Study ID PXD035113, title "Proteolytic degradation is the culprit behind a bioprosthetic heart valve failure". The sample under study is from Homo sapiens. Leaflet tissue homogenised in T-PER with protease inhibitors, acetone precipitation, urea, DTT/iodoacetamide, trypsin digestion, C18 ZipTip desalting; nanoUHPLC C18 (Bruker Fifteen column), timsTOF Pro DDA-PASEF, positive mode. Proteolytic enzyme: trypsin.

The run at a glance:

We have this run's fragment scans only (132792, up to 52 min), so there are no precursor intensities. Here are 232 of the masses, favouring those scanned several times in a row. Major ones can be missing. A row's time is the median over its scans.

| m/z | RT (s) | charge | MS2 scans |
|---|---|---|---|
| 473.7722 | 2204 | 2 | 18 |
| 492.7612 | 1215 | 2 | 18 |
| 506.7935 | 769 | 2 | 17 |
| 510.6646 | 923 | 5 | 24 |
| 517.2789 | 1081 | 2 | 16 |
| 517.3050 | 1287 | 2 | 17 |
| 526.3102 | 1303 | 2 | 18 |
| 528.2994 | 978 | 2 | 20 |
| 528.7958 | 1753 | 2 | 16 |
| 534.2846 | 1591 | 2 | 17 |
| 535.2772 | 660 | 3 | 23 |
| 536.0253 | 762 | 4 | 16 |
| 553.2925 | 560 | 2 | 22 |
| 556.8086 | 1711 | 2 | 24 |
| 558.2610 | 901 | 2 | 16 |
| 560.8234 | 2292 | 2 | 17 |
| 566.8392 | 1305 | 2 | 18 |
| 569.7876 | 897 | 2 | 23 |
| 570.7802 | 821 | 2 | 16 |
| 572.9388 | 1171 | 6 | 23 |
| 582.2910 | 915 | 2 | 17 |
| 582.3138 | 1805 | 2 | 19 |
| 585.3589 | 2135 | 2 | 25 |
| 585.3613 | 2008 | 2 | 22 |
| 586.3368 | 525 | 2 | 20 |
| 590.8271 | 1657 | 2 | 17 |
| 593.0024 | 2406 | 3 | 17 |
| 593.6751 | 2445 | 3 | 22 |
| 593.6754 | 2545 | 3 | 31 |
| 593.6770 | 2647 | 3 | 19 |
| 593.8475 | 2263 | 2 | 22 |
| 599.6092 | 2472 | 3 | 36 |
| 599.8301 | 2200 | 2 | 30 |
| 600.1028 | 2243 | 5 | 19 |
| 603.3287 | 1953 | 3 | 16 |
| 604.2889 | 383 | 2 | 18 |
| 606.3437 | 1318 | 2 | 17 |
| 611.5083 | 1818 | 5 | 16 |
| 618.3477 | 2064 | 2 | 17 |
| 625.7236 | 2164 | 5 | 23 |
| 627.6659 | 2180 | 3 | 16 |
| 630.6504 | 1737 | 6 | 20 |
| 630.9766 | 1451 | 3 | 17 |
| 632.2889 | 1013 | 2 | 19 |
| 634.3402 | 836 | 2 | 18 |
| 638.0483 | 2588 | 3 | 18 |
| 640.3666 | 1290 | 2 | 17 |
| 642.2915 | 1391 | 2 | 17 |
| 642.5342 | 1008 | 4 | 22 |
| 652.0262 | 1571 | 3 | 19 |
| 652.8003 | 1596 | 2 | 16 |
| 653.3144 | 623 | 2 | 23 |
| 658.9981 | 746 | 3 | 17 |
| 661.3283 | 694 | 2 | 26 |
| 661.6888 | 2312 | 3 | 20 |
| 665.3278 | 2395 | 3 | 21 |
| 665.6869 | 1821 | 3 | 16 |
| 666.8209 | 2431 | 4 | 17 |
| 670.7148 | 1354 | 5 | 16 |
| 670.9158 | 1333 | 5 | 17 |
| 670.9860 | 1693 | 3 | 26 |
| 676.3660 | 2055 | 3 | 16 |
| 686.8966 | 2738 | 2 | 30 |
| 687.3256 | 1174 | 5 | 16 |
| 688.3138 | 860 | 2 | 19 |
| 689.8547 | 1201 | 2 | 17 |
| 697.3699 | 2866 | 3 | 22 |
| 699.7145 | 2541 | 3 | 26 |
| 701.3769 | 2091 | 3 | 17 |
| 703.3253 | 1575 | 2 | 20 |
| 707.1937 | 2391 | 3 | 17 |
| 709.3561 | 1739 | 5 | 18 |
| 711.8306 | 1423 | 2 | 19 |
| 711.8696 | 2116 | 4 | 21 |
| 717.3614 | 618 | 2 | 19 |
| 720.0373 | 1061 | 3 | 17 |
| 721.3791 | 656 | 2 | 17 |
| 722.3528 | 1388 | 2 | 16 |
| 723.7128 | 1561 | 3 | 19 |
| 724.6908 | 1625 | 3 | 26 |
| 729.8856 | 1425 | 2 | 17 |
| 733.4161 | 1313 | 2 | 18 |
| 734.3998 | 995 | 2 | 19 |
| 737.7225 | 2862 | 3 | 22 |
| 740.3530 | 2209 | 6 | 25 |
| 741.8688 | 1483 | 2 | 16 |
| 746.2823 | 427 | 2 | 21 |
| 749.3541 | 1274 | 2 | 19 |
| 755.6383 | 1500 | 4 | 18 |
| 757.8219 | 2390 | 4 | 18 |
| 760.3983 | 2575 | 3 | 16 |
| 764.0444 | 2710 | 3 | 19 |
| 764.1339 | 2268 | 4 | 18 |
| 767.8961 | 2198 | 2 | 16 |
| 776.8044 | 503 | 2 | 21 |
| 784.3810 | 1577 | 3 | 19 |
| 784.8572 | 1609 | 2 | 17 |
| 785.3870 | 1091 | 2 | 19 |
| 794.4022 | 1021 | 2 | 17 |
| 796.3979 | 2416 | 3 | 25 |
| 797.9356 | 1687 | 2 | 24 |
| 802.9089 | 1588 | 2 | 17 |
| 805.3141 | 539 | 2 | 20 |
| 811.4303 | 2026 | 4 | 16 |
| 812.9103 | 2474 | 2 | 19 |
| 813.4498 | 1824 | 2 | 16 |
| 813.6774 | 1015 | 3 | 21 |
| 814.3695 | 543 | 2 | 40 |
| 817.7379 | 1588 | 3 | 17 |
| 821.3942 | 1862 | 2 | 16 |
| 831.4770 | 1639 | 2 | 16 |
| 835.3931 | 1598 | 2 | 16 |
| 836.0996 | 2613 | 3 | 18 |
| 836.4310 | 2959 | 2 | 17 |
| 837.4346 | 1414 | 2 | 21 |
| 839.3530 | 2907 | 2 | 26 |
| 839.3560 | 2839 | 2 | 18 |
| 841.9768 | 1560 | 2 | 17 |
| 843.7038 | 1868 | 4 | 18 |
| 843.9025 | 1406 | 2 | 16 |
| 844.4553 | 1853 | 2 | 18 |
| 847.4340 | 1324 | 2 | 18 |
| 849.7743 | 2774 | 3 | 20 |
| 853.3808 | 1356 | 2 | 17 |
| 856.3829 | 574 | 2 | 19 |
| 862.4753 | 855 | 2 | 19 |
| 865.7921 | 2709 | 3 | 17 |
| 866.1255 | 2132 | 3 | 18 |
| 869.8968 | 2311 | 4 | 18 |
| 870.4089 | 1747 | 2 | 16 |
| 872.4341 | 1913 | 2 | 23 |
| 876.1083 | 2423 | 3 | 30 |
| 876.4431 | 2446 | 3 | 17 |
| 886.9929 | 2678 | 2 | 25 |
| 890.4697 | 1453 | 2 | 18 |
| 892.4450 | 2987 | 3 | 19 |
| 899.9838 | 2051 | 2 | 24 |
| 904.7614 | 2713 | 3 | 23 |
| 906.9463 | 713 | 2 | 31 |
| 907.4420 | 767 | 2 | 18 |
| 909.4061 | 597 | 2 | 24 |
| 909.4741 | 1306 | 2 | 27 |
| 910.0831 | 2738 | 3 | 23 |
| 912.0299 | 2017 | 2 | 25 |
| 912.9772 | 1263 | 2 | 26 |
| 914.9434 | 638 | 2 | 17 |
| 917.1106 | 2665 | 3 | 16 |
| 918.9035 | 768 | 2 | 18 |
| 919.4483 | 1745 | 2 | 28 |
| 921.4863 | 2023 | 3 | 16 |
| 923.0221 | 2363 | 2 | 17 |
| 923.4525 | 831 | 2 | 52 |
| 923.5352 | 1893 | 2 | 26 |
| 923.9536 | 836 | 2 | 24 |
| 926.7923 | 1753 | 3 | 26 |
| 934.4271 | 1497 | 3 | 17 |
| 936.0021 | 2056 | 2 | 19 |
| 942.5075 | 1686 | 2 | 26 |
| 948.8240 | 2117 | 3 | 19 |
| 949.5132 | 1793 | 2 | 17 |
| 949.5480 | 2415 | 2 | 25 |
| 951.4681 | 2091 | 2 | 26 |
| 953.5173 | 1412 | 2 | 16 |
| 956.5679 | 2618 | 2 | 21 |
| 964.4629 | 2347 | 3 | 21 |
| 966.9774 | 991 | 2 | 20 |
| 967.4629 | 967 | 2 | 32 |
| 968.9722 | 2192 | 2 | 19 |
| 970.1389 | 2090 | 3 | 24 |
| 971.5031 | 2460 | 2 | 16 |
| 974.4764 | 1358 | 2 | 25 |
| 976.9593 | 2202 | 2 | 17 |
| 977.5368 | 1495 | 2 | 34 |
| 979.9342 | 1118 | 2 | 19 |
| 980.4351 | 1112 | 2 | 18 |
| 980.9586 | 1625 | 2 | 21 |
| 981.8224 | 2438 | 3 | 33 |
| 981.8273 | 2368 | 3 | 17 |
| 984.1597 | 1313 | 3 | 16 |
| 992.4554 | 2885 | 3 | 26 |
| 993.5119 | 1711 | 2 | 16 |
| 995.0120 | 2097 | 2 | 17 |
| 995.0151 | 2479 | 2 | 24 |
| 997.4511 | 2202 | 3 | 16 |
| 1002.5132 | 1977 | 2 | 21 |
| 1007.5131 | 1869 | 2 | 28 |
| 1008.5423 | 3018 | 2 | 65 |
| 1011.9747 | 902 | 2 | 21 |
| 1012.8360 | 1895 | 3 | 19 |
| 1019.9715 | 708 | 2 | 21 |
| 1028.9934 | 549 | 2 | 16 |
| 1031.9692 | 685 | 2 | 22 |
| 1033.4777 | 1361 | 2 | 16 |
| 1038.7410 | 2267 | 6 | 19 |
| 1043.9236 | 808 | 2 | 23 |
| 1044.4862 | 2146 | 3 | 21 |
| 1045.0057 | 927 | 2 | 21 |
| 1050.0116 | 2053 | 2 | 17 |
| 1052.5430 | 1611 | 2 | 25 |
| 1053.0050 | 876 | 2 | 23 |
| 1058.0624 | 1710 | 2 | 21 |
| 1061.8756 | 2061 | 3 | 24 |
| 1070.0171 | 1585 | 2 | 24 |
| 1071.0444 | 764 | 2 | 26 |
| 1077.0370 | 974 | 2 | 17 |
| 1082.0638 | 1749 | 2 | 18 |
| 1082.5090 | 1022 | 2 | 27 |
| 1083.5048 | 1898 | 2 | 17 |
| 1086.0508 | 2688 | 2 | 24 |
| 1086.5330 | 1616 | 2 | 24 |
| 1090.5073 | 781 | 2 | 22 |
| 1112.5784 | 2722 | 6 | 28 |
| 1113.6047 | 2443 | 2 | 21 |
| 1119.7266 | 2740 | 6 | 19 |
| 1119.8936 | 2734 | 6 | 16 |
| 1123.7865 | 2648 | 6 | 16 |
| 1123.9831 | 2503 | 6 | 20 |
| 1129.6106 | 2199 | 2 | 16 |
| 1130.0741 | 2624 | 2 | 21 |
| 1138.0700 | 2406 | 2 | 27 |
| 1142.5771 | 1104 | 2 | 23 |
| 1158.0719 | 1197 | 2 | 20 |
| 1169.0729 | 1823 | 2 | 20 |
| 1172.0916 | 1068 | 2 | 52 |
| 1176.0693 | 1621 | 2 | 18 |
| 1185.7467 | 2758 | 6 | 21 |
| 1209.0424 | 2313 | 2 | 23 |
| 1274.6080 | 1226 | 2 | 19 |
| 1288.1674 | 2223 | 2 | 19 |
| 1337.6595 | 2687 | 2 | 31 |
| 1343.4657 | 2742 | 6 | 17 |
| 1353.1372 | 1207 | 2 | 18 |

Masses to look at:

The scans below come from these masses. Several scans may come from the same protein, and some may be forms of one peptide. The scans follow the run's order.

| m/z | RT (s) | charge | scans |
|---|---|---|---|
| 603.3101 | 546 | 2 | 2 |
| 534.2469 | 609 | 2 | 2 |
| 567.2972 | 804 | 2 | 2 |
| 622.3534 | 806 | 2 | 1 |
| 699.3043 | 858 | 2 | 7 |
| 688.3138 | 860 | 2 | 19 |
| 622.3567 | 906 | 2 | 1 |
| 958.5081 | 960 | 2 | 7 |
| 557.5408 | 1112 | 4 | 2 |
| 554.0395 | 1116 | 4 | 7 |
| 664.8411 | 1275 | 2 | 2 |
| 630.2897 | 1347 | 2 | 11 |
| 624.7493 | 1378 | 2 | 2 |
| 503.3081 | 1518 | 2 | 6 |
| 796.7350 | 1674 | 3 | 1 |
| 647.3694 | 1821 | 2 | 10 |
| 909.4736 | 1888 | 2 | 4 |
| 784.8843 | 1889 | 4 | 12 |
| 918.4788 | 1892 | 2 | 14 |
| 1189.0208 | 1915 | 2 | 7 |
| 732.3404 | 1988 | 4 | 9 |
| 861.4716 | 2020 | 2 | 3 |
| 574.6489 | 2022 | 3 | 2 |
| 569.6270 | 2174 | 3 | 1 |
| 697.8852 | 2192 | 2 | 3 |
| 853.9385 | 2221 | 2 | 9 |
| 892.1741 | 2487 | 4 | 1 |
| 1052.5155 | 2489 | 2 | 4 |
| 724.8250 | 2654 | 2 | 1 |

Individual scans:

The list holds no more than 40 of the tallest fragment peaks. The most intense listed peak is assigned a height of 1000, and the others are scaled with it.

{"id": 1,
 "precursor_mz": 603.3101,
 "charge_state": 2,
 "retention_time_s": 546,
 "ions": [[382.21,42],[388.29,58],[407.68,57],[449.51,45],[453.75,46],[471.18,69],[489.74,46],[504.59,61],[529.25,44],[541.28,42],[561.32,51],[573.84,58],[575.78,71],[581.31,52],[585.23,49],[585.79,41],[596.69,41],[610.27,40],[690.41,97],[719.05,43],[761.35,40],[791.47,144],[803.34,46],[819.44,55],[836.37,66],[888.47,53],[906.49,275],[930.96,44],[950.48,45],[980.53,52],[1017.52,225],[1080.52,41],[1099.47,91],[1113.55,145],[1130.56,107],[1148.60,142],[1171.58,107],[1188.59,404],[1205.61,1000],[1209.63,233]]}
Sequence: GNQESKKADTK
How sure: 90%
Protein: Tenascin-N (TNN, Q9UQP3)
Assigned peaks: 453.75 -> y8²⁺, 690.41 -> y6, 888.47 -> y8-H2O, 906.49 -> y8, 1017.52 -> y9-NH3, 1130.56 -> y10-H2O, 1148.60 -> y10, 1205.61 -> p

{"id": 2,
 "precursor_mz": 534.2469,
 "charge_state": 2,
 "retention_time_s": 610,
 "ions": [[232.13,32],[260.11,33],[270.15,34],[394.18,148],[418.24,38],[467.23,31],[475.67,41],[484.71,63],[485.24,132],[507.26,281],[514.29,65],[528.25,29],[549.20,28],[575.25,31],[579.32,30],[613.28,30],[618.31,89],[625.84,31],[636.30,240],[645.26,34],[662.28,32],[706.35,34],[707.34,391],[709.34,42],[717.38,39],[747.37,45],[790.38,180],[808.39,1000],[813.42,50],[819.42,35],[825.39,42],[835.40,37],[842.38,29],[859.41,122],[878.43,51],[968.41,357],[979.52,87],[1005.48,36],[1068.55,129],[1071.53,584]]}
Sequence: VC(+57.02)TAELSC(+57.02)K
How sure: 99%
Protein: Proteoglycan 4 (PRG4, Q92954)
Assigned peaks: 260.11 -> b2, 394.18 -> y3, 484.71 -> y8²⁺, 507.26 -> y4, 636.30 -> y5, 707.34 -> y6, 790.38 -> y7-H2O, 808.39 -> y7, 968.41 -> y8

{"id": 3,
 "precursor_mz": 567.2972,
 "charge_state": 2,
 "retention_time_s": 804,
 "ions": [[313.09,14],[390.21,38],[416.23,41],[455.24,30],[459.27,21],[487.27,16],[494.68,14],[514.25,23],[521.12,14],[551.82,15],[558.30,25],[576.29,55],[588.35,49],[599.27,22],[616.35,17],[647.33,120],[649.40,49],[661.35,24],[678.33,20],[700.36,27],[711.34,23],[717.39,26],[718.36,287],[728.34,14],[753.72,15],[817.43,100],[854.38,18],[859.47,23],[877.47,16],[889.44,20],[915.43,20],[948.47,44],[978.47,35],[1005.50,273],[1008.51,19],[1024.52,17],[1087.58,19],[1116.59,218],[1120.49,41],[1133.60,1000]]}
Sequence: KGMVAAWSQR
How sure: 99%
Protein: Ribosyldihydronicotinamide dehydrogenase [quinone] (NQO2, P16083)
Assigned peaks: 390.21 -> y3, 416.23 -> b4, 459.27 -> a5, 487.27 -> b5, 558.30 -> b6, 576.29 -> y4, 647.33 -> y5, 700.36 -> y6-H2O, 718.36 -> y6, 817.43 -> y7, 948.47 -> y8, 1005.50 -> y9

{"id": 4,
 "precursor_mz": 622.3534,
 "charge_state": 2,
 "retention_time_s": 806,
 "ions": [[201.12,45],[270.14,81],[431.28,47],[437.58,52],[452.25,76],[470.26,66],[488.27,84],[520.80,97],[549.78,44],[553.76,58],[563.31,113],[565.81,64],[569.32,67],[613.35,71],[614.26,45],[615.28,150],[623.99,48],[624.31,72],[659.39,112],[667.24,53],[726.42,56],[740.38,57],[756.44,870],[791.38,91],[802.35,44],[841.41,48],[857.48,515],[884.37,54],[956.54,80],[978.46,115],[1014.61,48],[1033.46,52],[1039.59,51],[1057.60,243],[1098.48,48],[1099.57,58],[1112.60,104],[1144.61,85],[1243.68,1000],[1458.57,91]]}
Sequence: SVTVTPLDAGRK
How sure: 99%
Protein: Tenascin-X (TNXB, P22105)
Assigned peaks: 201.12 -> internal-VT, 431.28 -> y4, 470.26 -> b5-H2O, 488.27 -> b5, 613.35 -> p-H2O²⁺, 659.39 -> y6, 756.44 -> y7, 857.48 -> y8, 956.54 -> y9, 1039.59 -> y10-H2O, 1057.60 -> y10

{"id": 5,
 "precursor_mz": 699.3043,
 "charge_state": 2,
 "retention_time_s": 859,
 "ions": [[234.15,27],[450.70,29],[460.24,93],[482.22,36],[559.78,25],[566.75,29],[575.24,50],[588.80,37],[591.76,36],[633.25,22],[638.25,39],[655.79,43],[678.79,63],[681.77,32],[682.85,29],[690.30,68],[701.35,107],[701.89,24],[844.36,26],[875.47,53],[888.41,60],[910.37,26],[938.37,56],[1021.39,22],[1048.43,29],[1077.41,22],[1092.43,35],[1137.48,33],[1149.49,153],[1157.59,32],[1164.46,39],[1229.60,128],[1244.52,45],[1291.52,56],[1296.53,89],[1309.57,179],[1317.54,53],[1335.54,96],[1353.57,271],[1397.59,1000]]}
Sequence: TFTC(+57.02)TAAYPESK and a sodium ion in place of a proton (+21.982 Da), position not fixed by the fragments
How sure: 90%
Protein: Immunoglobulin heavy constant alpha 1 (IGHA1, P01876)
Assigned peaks: 234.15 -> y2, 482.22 -> y4, 575.24 -> y10²⁺, 690.30 -> p-H2O²⁺, 888.41 -> y8, 1048.43 -> y9, 1149.49 -> y10, 1164.46 -> b10, 1296.53 -> y11, 1397.59 -> p

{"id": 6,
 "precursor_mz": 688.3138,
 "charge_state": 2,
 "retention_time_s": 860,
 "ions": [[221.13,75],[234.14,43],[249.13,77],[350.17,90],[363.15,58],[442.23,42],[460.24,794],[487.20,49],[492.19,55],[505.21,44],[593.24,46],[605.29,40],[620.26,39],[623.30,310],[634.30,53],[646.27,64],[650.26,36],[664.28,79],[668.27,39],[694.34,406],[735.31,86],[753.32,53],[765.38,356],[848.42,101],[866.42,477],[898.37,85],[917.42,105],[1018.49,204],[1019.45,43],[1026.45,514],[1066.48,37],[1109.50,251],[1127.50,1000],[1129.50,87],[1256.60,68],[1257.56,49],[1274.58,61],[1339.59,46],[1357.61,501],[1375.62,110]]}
Compared with scan 5, the neutral mass is about 21.98 Da lighter. The peaks in common include that scan's y2. Moved by the same mass: that scan's y4 to 460.24, y8 to 866.42, y9 to 1026.45, y10 to 1127.50, y11 to 1274.58.
Sequence: TFTC(+57.02)TAAYPESK
How sure: 99%
Protein: Immunoglobulin heavy constant alpha 1 (IGHA1, P01876)
Assigned peaks: 221.13 -> a2, 234.14 -> y2, 249.13 -> b2, 350.17 -> b3, 442.23 -> y4-H2O, 460.24 -> y4, 492.19 -> b4-H2O, 593.24 -> b5-H2O, 605.29 -> y5-H2O, 623.30 -> y5, 664.28 -> b6-H2O, 694.34 -> y6, 735.31 -> b7-H2O, 753.32 -> b7, 765.38 -> y7, 848.42 -> y8-H2O, 866.42 -> y8, 898.37 -> b8-H2O, 1026.45 -> y9, 1109.50 -> y10-H2O, 1127.50 -> y10, 1274.58 -> y11, 1375.62 -> p

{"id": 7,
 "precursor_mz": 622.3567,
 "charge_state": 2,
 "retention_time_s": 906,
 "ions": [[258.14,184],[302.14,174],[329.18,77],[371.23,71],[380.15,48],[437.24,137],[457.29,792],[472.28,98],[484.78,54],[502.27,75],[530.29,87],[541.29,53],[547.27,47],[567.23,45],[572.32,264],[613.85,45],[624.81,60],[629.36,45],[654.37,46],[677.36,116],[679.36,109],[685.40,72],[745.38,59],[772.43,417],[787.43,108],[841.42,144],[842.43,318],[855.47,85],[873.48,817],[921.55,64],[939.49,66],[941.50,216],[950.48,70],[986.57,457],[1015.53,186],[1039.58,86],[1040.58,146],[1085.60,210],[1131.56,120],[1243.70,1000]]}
Sequence: SAVITSLDPGRK
How sure: 99%
Protein: Tenascin-X (TNXB, P22105)
Assigned peaks: 258.14 -> b3, 371.23 -> b4, 437.24 -> y8²⁺, 457.29 -> y4, 472.28 -> b5, 484.78 -> y9-H2O²⁺, 541.29 -> b6-H2O, 572.32 -> y5, 613.85 -> p-NH3²⁺, 685.40 -> y6, 772.43 -> y7, 787.43 -> b8, 855.47 -> y8-H2O, 873.48 -> y8, 941.50 -> b10, 986.57 -> y9, 1243.70 -> p

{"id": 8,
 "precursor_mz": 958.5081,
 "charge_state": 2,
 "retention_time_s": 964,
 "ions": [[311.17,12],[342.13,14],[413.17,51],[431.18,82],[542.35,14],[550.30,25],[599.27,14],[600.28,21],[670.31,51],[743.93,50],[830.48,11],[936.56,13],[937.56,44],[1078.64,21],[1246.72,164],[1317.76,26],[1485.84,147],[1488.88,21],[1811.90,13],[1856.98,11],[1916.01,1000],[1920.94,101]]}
Sequence: (+42.01)-SETAPAAPAAAPPAEKAPVK
How sure: 90%
Protein: Histone H1.2 (H1-2, P16403)
Assigned peaks: 311.17 -> internal-APAA, 342.13 -> b3-H2O, 413.17 -> b4-H2O, 431.18 -> b4, 599.27 -> b6, 670.31 -> b7, 936.56 -> y9, 1078.64 -> y11, 1246.72 -> y13, 1317.76 -> y14, 1485.84 -> y16

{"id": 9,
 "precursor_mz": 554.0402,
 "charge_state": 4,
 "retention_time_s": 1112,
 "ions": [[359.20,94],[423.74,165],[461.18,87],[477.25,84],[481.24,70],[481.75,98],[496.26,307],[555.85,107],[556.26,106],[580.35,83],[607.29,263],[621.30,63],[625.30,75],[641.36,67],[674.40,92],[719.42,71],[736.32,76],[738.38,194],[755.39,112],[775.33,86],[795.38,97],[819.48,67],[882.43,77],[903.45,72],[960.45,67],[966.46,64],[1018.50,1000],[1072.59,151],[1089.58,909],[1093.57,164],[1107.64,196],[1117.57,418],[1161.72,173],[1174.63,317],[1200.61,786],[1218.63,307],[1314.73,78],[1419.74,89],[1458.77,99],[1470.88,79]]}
Sequence: AVRVPGHEDGVTISGLEPDHK
How sure: 99%
Protein: Tenascin-X (TNXB, P22105)
Assigned peaks: 423.74 -> b8²⁺, 481.24 -> b9²⁺, 496.26 -> y4, 580.35 -> b6, 607.29 -> y5-H2O, 625.30 -> y5, 738.38 -> y6, 882.43 -> y8, 1018.50 -> b10, 1089.58 -> a11, 1117.57 -> b11, 1200.61 -> b12-H2O, 1218.63 -> b12

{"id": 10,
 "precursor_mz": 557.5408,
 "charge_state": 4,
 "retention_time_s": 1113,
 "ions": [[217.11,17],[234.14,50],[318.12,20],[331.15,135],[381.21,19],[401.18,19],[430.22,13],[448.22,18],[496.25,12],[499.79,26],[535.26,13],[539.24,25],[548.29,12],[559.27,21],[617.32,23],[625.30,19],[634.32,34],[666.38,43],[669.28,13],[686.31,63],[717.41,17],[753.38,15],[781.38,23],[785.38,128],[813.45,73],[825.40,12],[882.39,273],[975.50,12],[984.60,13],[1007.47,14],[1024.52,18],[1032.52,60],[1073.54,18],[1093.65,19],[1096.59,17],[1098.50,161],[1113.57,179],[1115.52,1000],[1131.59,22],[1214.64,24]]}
Sequence: AVRVPGHEEGVTISGLEPDHK
How sure: 90%
Protein: Tenascin-X (TNXB, P22105)
Assigned peaks: 496.25 -> y4, 625.30 -> y5, 634.32 -> y18³⁺, 717.41 -> b7, 975.50 -> b9, 1032.52 -> b10, 1113.57 -> b11-H2O, 1131.59 -> b11, 1214.64 -> b12-H2O

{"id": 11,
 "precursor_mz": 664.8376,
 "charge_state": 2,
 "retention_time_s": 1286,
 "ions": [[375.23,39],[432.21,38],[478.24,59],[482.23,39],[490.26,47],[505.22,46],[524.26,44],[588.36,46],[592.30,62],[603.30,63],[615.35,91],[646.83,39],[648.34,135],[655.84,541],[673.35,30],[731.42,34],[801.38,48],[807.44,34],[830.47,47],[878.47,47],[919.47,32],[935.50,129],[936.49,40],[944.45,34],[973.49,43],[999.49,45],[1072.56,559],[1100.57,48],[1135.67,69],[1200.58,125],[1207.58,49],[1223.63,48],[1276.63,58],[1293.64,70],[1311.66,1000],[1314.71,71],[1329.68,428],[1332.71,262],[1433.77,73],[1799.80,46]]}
Sequence: QQHGAGLFDVTR
How sure: 99%
Protein: Tripeptidyl-peptidase 1 (TPP1, O14773)
Assigned peaks: 375.23 -> y3, 490.26 -> y4, 505.22 -> b5-NH3, 592.30 -> y11-NH3²⁺, 655.84 -> p-H2O²⁺, 807.44 -> y7, 878.47 -> y8, 935.50 -> y9, 1072.56 -> y10

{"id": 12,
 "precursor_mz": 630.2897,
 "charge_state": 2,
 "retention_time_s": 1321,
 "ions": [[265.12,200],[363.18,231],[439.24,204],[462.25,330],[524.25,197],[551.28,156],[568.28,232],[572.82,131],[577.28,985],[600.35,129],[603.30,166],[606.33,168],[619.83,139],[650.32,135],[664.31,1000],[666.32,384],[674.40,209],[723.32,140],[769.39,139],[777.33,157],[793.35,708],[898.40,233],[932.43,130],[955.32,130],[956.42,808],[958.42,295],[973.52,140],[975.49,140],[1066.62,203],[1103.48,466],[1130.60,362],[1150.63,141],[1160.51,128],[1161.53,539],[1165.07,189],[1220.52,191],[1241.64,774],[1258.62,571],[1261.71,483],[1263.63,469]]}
Sequence: VGFYESDVMGR
How sure: 99%
Protein: Alpha-2-macroglobulin (A2M, P01023)
Assigned peaks: 363.18 -> y3, 462.25 -> y4, 577.28 -> y5, 664.31 -> y6, 793.35 -> y7, 956.42 -> y8, 1103.48 -> y9, 1160.51 -> y10

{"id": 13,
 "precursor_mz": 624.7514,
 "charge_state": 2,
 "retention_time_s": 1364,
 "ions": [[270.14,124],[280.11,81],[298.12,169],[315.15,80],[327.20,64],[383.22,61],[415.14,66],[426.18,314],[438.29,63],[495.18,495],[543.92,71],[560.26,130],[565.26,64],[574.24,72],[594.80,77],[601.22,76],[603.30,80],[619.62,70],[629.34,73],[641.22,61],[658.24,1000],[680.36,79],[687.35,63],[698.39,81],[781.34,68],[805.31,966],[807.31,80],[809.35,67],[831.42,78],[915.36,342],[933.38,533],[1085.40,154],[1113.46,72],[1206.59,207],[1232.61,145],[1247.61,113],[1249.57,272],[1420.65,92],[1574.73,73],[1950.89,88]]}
Sequence: EWQFYC(+57.02)C(+57.02)R
How sure: 99%
Protein: Dermatopontin (DPT, Q07507)
Assigned peaks: 298.12 -> b2-H2O, 315.15 -> internal-WQ, 426.18 -> b3-H2O, 495.18 -> y3, 641.22 -> y4-NH3, 658.24 -> y4, 805.31 -> y5, 933.38 -> y6

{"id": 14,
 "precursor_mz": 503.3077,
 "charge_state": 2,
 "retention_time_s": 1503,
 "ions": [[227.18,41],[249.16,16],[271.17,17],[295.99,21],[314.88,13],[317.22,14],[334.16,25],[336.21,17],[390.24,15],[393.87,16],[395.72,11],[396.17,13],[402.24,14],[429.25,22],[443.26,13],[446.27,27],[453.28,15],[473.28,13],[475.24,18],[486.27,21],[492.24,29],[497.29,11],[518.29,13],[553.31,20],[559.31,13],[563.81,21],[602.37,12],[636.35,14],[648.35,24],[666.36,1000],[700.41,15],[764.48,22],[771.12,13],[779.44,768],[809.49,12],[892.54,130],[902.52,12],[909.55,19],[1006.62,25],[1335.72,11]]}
Sequence: LLIYGASIR
How sure: 99%
Protein: Immunoglobulin kappa variable 3D-15 (IGKV3D-15, A0A087WSY6)
Assigned peaks: 227.18 -> b2, 390.24 -> internal-LIY, 429.25 -> y4-NH3, 446.27 -> y4, 486.27 -> y5-NH3, 666.36 -> y6, 700.41 -> b7-H2O, 779.44 -> y7

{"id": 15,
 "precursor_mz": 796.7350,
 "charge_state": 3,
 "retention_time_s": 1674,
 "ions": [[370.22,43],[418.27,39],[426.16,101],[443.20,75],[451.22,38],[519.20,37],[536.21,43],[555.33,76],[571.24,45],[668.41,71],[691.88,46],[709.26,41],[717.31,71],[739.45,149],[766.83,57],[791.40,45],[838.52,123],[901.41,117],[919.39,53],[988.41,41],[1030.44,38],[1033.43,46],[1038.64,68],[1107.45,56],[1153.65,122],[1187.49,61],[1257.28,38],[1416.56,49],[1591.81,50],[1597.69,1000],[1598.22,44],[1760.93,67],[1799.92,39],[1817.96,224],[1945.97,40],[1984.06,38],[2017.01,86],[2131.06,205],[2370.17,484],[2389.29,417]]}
Sequence: QQN(+0.98)AQGGFSSTQDTVVALHALSK
How sure: 65%
Runners-up: QQ(+0.98)NAQGGFSSTQDTVVALHALSK 25%; Q(+0.98)QNAQGGFSSTQDTVVALHALSK 5%
Protein: Alpha-2-macroglobulin (A2M, P01023)
Assigned peaks under the best match: 370.22 -> y7²⁺, 418.27 -> y4, 426.16 -> b4-NH3, 443.20 -> b4, 555.33 -> y5, 571.24 -> b5, 668.41 -> y6, 691.88 -> y13²⁺, 739.45 -> y7, 838.52 -> y8, 919.39 -> b9, 988.41 -> b10-H2O, 1038.64 -> y10, 1107.45 -> b11, 1153.65 -> y11, 1760.93 -> y17, 1799.92 -> y18-H2O, 1817.96 -> y18, 1945.97 -> y19, 2017.01 -> y20

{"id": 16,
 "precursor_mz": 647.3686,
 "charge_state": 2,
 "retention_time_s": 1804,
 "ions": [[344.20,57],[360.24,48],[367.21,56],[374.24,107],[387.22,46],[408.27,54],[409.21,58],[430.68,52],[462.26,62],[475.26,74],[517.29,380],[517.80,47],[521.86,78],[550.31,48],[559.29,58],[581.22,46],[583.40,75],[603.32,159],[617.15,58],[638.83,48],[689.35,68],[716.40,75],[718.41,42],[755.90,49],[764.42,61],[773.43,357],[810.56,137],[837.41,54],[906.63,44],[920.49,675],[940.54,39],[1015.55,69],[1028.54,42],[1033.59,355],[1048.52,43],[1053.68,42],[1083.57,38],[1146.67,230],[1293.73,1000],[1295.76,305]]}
Sequence: FLLFGIQDGKR
How sure: 99%
Protein: Tenascin-X (TNXB, P22105)
Assigned peaks: 360.24 -> y3, 374.24 -> b3, 387.22 -> y7²⁺, 475.26 -> y4, 517.29 -> y9²⁺, 603.32 -> y5, 716.40 -> y6, 773.43 -> y7, 920.49 -> y8, 1015.55 -> y9-H2O, 1033.59 -> y9, 1146.67 -> y10, 1293.73 -> p

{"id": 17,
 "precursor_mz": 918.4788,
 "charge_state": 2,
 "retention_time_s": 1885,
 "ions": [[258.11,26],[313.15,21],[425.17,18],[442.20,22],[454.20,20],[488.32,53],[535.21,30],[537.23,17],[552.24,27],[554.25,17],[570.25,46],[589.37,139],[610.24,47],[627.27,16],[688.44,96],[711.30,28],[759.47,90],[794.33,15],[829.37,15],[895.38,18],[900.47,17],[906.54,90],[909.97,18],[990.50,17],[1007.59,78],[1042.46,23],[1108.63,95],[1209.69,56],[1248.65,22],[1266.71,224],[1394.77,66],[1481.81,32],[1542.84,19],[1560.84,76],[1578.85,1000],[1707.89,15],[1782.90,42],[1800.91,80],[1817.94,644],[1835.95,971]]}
Sequence: QEPSQGTTTFAVTSILR
How sure: 99%
Protein: Immunoglobulin heavy constant alpha 1 (IGHA1, P01876)
Assigned peaks: 258.11 -> b2, 313.15 -> internal-PSQ, 425.17 -> b4-NH3, 442.20 -> b4, 488.32 -> y4, 552.24 -> b5-H2O, 570.25 -> b5, 589.37 -> y5, 610.24 -> b6-NH3, 627.27 -> b6, 688.44 -> y6, 711.30 -> b7-NH3, 759.47 -> y7, 829.37 -> b8, 906.54 -> y8, 909.97 -> p-NH3²⁺, 1007.59 -> y9, 1108.63 -> y10, 1209.69 -> y11, 1266.71 -> y12, 1394.77 -> y13, 1481.81 -> y14, 1560.84 -> y15-H2O, 1578.85 -> y15, 1707.89 -> y16, 1835.95 -> p

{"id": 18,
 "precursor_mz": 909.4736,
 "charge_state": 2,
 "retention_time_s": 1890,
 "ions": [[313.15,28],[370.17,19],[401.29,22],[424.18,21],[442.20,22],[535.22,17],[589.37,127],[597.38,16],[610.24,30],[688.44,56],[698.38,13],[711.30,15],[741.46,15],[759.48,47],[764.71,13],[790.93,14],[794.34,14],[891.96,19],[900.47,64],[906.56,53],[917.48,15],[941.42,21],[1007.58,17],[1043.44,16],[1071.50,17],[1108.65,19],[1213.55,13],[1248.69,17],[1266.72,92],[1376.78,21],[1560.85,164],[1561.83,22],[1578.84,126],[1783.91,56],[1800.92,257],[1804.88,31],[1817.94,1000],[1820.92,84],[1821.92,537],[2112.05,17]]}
Sequence: QE(-18.01)PSQGTTTFAVTSILR
How sure: 40%
Runners-up: QEPS(-18.01)QGTTTFAVTSILR 25%; QEPSQGT(-18.01)TTFAVTSILR 10%
Protein: Immunoglobulin heavy constant alpha 1 (IGHA1, P01876), if the peptide is right
Assigned peaks under the best match: 313.15 -> internal-PSQ, 370.17 -> internal-PSQG, 401.29 -> y3, 424.18 -> b4, 535.22 -> b5-NH3, 589.37 -> y5, 688.44 -> y6, 741.46 -> y7-H2O, 759.48 -> y7, 794.34 -> b8-NH3, 900.47 -> p-H2O²⁺, 906.56 -> y8, 1007.58 -> y9, 1108.65 -> y10, 1248.69 -> y12-H2O, 1266.72 -> y12, 1376.78 -> y13-H2O, 1560.85 -> y15-H2O, 1561.83 -> y15-NH3, 1578.84 -> y15

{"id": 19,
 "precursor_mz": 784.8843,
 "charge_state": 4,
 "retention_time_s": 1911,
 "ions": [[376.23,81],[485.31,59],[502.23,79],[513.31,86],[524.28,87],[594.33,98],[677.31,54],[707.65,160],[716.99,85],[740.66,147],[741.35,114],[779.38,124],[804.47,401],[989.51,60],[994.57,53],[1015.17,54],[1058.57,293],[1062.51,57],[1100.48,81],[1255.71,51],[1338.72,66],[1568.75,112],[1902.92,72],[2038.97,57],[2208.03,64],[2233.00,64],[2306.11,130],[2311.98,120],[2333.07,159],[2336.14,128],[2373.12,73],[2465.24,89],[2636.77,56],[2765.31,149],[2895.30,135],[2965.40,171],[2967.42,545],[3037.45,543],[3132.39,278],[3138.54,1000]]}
Sequence: VAAEDWKKGDTFSC(+57.02)MVGHEALPLAFTQK
How sure: 60%
Protein: Immunoglobulin heavy constant alpha 1 (IGHA1, P01876), if the peptide is right
Assigned peaks: 594.33 -> y5, 716.99 -> b19³⁺, 740.66 -> b20³⁺, 804.47 -> y7, 2333.07 -> b21, 2465.24 -> y22, 3037.45 -> y27

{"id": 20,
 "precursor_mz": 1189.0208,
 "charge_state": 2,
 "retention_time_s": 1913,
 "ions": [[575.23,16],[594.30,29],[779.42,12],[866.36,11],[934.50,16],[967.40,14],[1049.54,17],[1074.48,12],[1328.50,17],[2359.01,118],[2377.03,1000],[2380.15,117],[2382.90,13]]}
Sequence: AGMEWYQTC(+57.02)SNN(+0.98)GLVAGFQSR
How sure: 90%
Protein: Dermatopontin (DPT, Q07507)
Assigned peaks: 575.23 -> b5, 594.30 -> y5, 866.36 -> b7, 934.50 -> y9, 967.40 -> b8, 1049.54 -> y10, 1328.50 -> b11, 2377.03 -> p

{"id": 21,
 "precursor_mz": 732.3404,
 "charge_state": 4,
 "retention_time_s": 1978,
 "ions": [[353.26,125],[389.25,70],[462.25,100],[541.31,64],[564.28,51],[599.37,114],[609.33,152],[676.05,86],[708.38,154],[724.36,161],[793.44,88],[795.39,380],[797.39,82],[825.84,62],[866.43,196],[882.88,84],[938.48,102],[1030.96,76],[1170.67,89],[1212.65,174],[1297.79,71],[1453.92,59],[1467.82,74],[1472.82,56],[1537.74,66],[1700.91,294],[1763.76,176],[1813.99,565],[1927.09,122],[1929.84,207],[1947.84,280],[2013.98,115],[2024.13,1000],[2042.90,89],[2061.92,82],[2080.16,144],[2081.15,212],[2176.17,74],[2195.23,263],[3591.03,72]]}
Sequence: none found
Part of the spectrum fits: IGPILDNSTLQSEVKPILEK, 3+, precursor 732.09. Ions: 599.37 -> y5, 1170.67 -> y10, 1700.91 -> y15, 1813.99 -> y16, 2024.13 -> y18, 2081.15 -> y19

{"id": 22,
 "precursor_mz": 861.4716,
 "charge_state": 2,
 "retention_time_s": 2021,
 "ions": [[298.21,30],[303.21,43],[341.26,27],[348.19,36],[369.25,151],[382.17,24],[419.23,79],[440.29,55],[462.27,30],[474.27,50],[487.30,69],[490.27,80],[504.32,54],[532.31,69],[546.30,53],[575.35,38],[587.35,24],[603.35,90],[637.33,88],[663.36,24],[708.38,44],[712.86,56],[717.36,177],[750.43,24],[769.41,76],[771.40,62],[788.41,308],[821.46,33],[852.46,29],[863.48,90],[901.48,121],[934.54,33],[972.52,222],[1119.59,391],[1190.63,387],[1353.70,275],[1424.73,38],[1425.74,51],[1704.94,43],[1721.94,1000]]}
Sequence: ALLAYAFALAGNQDKR
How sure: 99%
Protein: Alpha-2-macroglobulin (A2M, P01023)
Assigned peaks: 298.21 -> b3, 303.21 -> y2, 348.19 -> internal-LAY, 369.25 -> b4, 382.17 -> internal-YAF, 419.23 -> internal-LAYA, 504.32 -> a5, 532.31 -> b5, 546.30 -> y4, 575.35 -> a6, 603.35 -> b6, 712.86 -> y13²⁺, 717.36 -> y6, 750.43 -> b7, 769.41 -> y14²⁺, 788.41 -> y7, 821.46 -> b8, 852.46 -> p-H2O²⁺, 901.48 -> y8, 934.54 -> b9, 972.52 -> y9, 1119.59 -> y10, 1190.63 -> y11, 1353.70 -> y12, 1424.73 -> y13, 1425.74 -> y13+i, 1721.94 -> p

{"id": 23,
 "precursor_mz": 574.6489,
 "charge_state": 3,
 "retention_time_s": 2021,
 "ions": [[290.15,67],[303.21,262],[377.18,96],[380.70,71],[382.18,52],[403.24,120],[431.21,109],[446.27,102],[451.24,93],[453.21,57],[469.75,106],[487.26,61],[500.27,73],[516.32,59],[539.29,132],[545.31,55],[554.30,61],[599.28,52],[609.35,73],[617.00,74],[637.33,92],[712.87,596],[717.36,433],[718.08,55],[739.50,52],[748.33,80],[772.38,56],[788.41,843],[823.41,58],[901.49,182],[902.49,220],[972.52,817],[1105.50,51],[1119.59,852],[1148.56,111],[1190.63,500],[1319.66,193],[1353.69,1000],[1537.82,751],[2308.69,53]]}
Same neutral mass as scan 22, in a different charge state and at about the same time. The peaks in common include scan 22's y6, y7, y8, y9, y10, y11, y12 and y13²⁺.
Sequence: ALLAYAFALAGNQDKR
How sure: 99%
Protein: Alpha-2-macroglobulin (A2M, P01023)
Assigned peaks: 290.15 -> internal-AFA, 403.24 -> internal-AFAL, 451.24 -> y8²⁺, 453.21 -> internal-AYAF, 712.87 -> y13²⁺, 717.36 -> y6, 788.41 -> y7, 901.49 -> y8, 972.52 -> y9, 1119.59 -> y10, 1190.63 -> y11, 1353.69 -> y12, 1537.82 -> y14

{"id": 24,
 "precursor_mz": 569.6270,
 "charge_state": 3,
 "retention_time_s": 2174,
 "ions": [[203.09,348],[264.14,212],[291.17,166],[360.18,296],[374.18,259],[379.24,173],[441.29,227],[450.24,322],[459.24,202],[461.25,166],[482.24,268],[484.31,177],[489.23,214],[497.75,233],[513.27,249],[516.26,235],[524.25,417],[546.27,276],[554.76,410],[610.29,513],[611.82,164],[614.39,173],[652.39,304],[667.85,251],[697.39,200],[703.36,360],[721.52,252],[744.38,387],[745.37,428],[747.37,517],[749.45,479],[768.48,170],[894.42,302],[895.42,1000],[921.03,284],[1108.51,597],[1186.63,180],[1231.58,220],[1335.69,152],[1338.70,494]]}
Sequence: AMVALIDVFHQYSGR
How sure: 99%
Protein: Protein S100-B (S100B, P04271)
Assigned peaks: 203.09 -> b2, 374.18 -> y6²⁺, 482.24 -> y4, 554.76 -> y9²⁺, 610.29 -> y5, 667.85 -> y11²⁺, 703.36 -> y12²⁺, 744.38 -> y13-NH3²⁺, 894.42 -> y7, 1108.51 -> y9

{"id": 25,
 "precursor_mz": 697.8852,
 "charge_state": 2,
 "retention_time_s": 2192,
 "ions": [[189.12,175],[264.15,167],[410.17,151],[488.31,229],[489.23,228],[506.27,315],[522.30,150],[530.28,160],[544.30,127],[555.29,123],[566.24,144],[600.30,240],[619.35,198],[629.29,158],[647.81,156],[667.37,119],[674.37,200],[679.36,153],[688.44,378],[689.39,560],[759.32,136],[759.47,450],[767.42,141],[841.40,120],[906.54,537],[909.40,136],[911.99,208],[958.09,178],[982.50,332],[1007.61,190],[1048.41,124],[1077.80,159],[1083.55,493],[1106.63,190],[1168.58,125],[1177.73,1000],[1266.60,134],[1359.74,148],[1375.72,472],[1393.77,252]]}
Compared with scan 17, this peptide measures about 441.19 Da lighter. Recurring here: scan 17's y4, y6, y7, y8 and y9.
Sequence: QGTTTFAVTSILR
How sure: 85%
Protein: Immunoglobulin heavy constant alpha 1 (IGHA1, P01876)
Assigned peaks: 488.31 -> y4, 489.23 -> b5, 688.44 -> y6, 759.47 -> y7, 906.54 -> y8, 1007.61 -> y9

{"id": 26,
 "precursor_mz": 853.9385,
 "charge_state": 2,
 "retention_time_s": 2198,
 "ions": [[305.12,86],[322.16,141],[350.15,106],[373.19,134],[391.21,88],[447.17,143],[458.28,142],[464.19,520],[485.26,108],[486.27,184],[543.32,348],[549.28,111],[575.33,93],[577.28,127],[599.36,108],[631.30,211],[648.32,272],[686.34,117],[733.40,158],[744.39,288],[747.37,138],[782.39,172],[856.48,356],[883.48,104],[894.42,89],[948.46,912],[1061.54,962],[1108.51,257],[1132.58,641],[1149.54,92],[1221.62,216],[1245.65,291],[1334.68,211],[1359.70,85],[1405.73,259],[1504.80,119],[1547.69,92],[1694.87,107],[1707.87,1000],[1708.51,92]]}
Sequence: AMVALIDVFHQYSGR
How sure: 90%
Protein: Protein S100-B (S100B, P04271)
Assigned peaks: 373.19 -> b4, 458.28 -> a5, 486.27 -> b5, 599.36 -> b6, 686.34 -> b12-NH3²⁺, 744.39 -> y13-NH3²⁺, 894.42 -> y7, 1108.51 -> y9, 1221.62 -> y10, 1334.68 -> y11, 1405.73 -> y12, 1504.80 -> y13
Further peaks fit a co-eluting peptide: WYNLAIGSTC(+57.02)PWLK, 2+, precursor 854.93. Ions: 577.28 -> b4, 648.32 -> b5, 948.46 -> y8, 1061.54 -> y9, 1132.58 -> y10

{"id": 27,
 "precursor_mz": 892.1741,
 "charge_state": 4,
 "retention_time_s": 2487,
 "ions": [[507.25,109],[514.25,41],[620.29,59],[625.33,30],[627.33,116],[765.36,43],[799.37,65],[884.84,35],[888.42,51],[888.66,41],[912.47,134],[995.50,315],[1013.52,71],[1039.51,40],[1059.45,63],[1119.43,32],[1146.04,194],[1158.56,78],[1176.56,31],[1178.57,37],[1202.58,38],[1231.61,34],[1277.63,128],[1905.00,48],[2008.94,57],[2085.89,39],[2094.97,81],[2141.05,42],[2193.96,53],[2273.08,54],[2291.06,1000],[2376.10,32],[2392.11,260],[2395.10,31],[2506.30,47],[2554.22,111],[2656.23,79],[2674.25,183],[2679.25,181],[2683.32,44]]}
Sequence: HNVYIN(-17.03)GITYTPVSSTNEKDM(+15.99)YSFLEDMGLK
How sure: 20%
Runners-up: HNVYIN(-17.03)GITYTP(+15.99)VSSTNEKDMYSFLEDMGLK 15%
Protein: Alpha-2-macroglobulin (A2M, P01023), if the peptide is right
Assigned peaks under the best match: 514.25 -> b4, 627.33 -> b5, 995.50 -> b9, 1039.51 -> y9, 1158.56 -> b10, 1202.58 -> y10

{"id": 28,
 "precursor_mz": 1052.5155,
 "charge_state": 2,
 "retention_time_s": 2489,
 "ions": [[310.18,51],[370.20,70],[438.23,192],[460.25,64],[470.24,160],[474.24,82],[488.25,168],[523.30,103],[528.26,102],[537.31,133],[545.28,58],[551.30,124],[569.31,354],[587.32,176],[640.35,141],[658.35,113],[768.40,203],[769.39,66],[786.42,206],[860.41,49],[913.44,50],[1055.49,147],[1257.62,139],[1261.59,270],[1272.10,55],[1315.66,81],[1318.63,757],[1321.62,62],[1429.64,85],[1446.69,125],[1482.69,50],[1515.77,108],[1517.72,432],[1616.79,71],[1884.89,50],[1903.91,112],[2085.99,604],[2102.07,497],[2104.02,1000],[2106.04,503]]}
Sequence: LSWTVAQGPFDSFMVQYK
How sure: 99%
Protein: Tenascin-X (TNXB, P22105)
Assigned peaks: 310.18 -> y2, 438.23 -> y3, 470.24 -> b4-H2O, 474.24 -> internal-SWTV, 488.25 -> b4, 537.31 -> y4, 569.31 -> b5-H2O, 587.32 -> b5, 640.35 -> b6-H2O, 658.35 -> b6, 768.40 -> b7-H2O, 769.39 -> b7-NH3, 786.42 -> b7, 1261.59 -> y10, 1318.63 -> y11, 1429.64 -> y12-NH3, 1446.69 -> y12, 1517.72 -> y13, 1616.79 -> y14, 1903.91 -> y16, 2104.02 -> p

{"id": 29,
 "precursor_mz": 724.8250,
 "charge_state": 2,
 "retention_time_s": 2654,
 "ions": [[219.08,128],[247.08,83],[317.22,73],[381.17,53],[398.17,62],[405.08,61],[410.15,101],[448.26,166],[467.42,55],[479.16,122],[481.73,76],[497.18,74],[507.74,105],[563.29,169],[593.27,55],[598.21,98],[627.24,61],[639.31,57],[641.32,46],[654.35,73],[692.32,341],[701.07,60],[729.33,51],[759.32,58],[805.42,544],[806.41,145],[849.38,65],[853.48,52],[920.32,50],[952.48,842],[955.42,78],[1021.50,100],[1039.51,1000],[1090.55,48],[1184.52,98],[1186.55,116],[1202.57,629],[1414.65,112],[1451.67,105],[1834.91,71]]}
Sequence: DMYSFLEDMGLK
How sure: 99%
Protein: Alpha-2-macroglobulin (A2M, P01023)
Assigned peaks: 219.08 -> a2, 247.08 -> b2, 317.22 -> y3, 398.17 -> internal-YSF, 448.26 -> y4, 479.16 -> b4-H2O, 497.18 -> b4, 563.29 -> y5, 692.32 -> y6, 805.42 -> y7, 952.48 -> y8, 1021.50 -> y9-H2O, 1039.51 -> y9, 1202.57 -> y10

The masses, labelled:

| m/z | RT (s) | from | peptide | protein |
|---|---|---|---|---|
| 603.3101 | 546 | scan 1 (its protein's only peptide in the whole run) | GNQESKKADTK | TNN (rests on one peptide) |
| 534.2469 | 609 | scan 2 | VC(+57.02)TAELSC(+57.02)K | PRG4 |
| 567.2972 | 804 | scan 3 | KGMVAAWSQR | NQO2 |
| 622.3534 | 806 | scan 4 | SVTVTPLDAGRK | TNXB |
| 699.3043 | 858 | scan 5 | TFTC(+57.02)TAAYPESK with a sodium ion in place of a proton (+21.982 Da) (unlocalised) | IGHA1 |
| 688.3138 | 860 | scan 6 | TFTC(+57.02)TAAYPESK | IGHA1 |
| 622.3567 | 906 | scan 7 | SAVITSLDPGRK | TNXB |
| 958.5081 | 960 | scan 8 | (+42.01)-SETAPAAPAAAPPAEKAPVK | H1-2 |
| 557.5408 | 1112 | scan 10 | AVRVPGHEEGVTISGLEPDHK | TNXB |
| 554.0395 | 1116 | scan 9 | AVRVPGHEDGVTISGLEPDHK | TNXB |
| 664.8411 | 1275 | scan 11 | QQHGAGLFDVTR | TPP1 |
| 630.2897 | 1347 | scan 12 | VGFYESDVMGR | A2M |
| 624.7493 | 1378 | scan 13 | EWQFYC(+57.02)C(+57.02)R | DPT |
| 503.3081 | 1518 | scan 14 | LLIYGASIR | IGKV3D-15 |
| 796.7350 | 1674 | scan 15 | QQN(+0.98)AQGGFSSTQDTVVALHALSK (site uncertain) | A2M |
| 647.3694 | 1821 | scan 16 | FLLFGIQDGKR | TNXB |
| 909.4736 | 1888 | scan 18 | QE(-18.01)PSQGTTTFAVTSILR (only a guess) | IGHA1, if the peptide is right |
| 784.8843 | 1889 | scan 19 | VAAEDWKKGDTFSC(+57.02)MVGHEALPLAFTQK (uncertain) | IGHA1, if the peptide is right |
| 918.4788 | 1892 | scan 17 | QEPSQGTTTFAVTSILR | IGHA1 |
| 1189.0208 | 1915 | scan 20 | AGMEWYQTC(+57.02)SNN(+0.98)GLVAGFQSR | DPT |
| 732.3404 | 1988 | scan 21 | unassigned | - |
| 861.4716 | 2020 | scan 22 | ALLAYAFALAGNQDKR | A2M |
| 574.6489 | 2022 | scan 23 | ALLAYAFALAGNQDKR | A2M |
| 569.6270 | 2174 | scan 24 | AMVALIDVFHQYSGR | S100B |
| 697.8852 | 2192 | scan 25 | QGTTTFAVTSILR | IGHA1 |
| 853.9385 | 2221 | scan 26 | AMVALIDVFHQYSGR | S100B |
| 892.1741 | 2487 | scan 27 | HNVYIN(-17.03)GITYTPVSSTNEKDM(+15.99)YSFLEDMGLK (only a guess) | A2M, if the peptide is right |
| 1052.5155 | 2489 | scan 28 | LSWTVAQGPFDSFMVQYK | TNXB |
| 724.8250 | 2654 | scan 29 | DMYSFLEDMGLK | A2M |

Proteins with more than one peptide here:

- Scans 4, 7, 9, 10, 16 and 28: 6 peptides of Tenascin-X (TNXB, P22105). These scans cover residues 1114-1125, 1279-1296, 1643-1653, 1725-1736, 2030-2050 and 2237-2257 of its 4244 residues.
- Scans 5, 6, 17 and 25: 3 peptides of Immunoglobulin heavy constant alpha 1 (IGHA1, P01876). These scans cover residues 201-212 and 283-299 of its 398 residues. Scans 18 and 19 may belong here too.
- Scans 12, 15, 22, 23 and 29: 4 peptides of Alpha-2-macroglobulin (A2M, P01023). These scans cover residues 665-676, 705-715, 1148-1163 and 1241-1263 of its 1474 residues. Scan 27 may belong here too.
- Scans 13 and 20: 2 peptides of Dermatopontin (DPT, Q07507). These scans cover residues 98-118 and 127-134 of its 201 residues.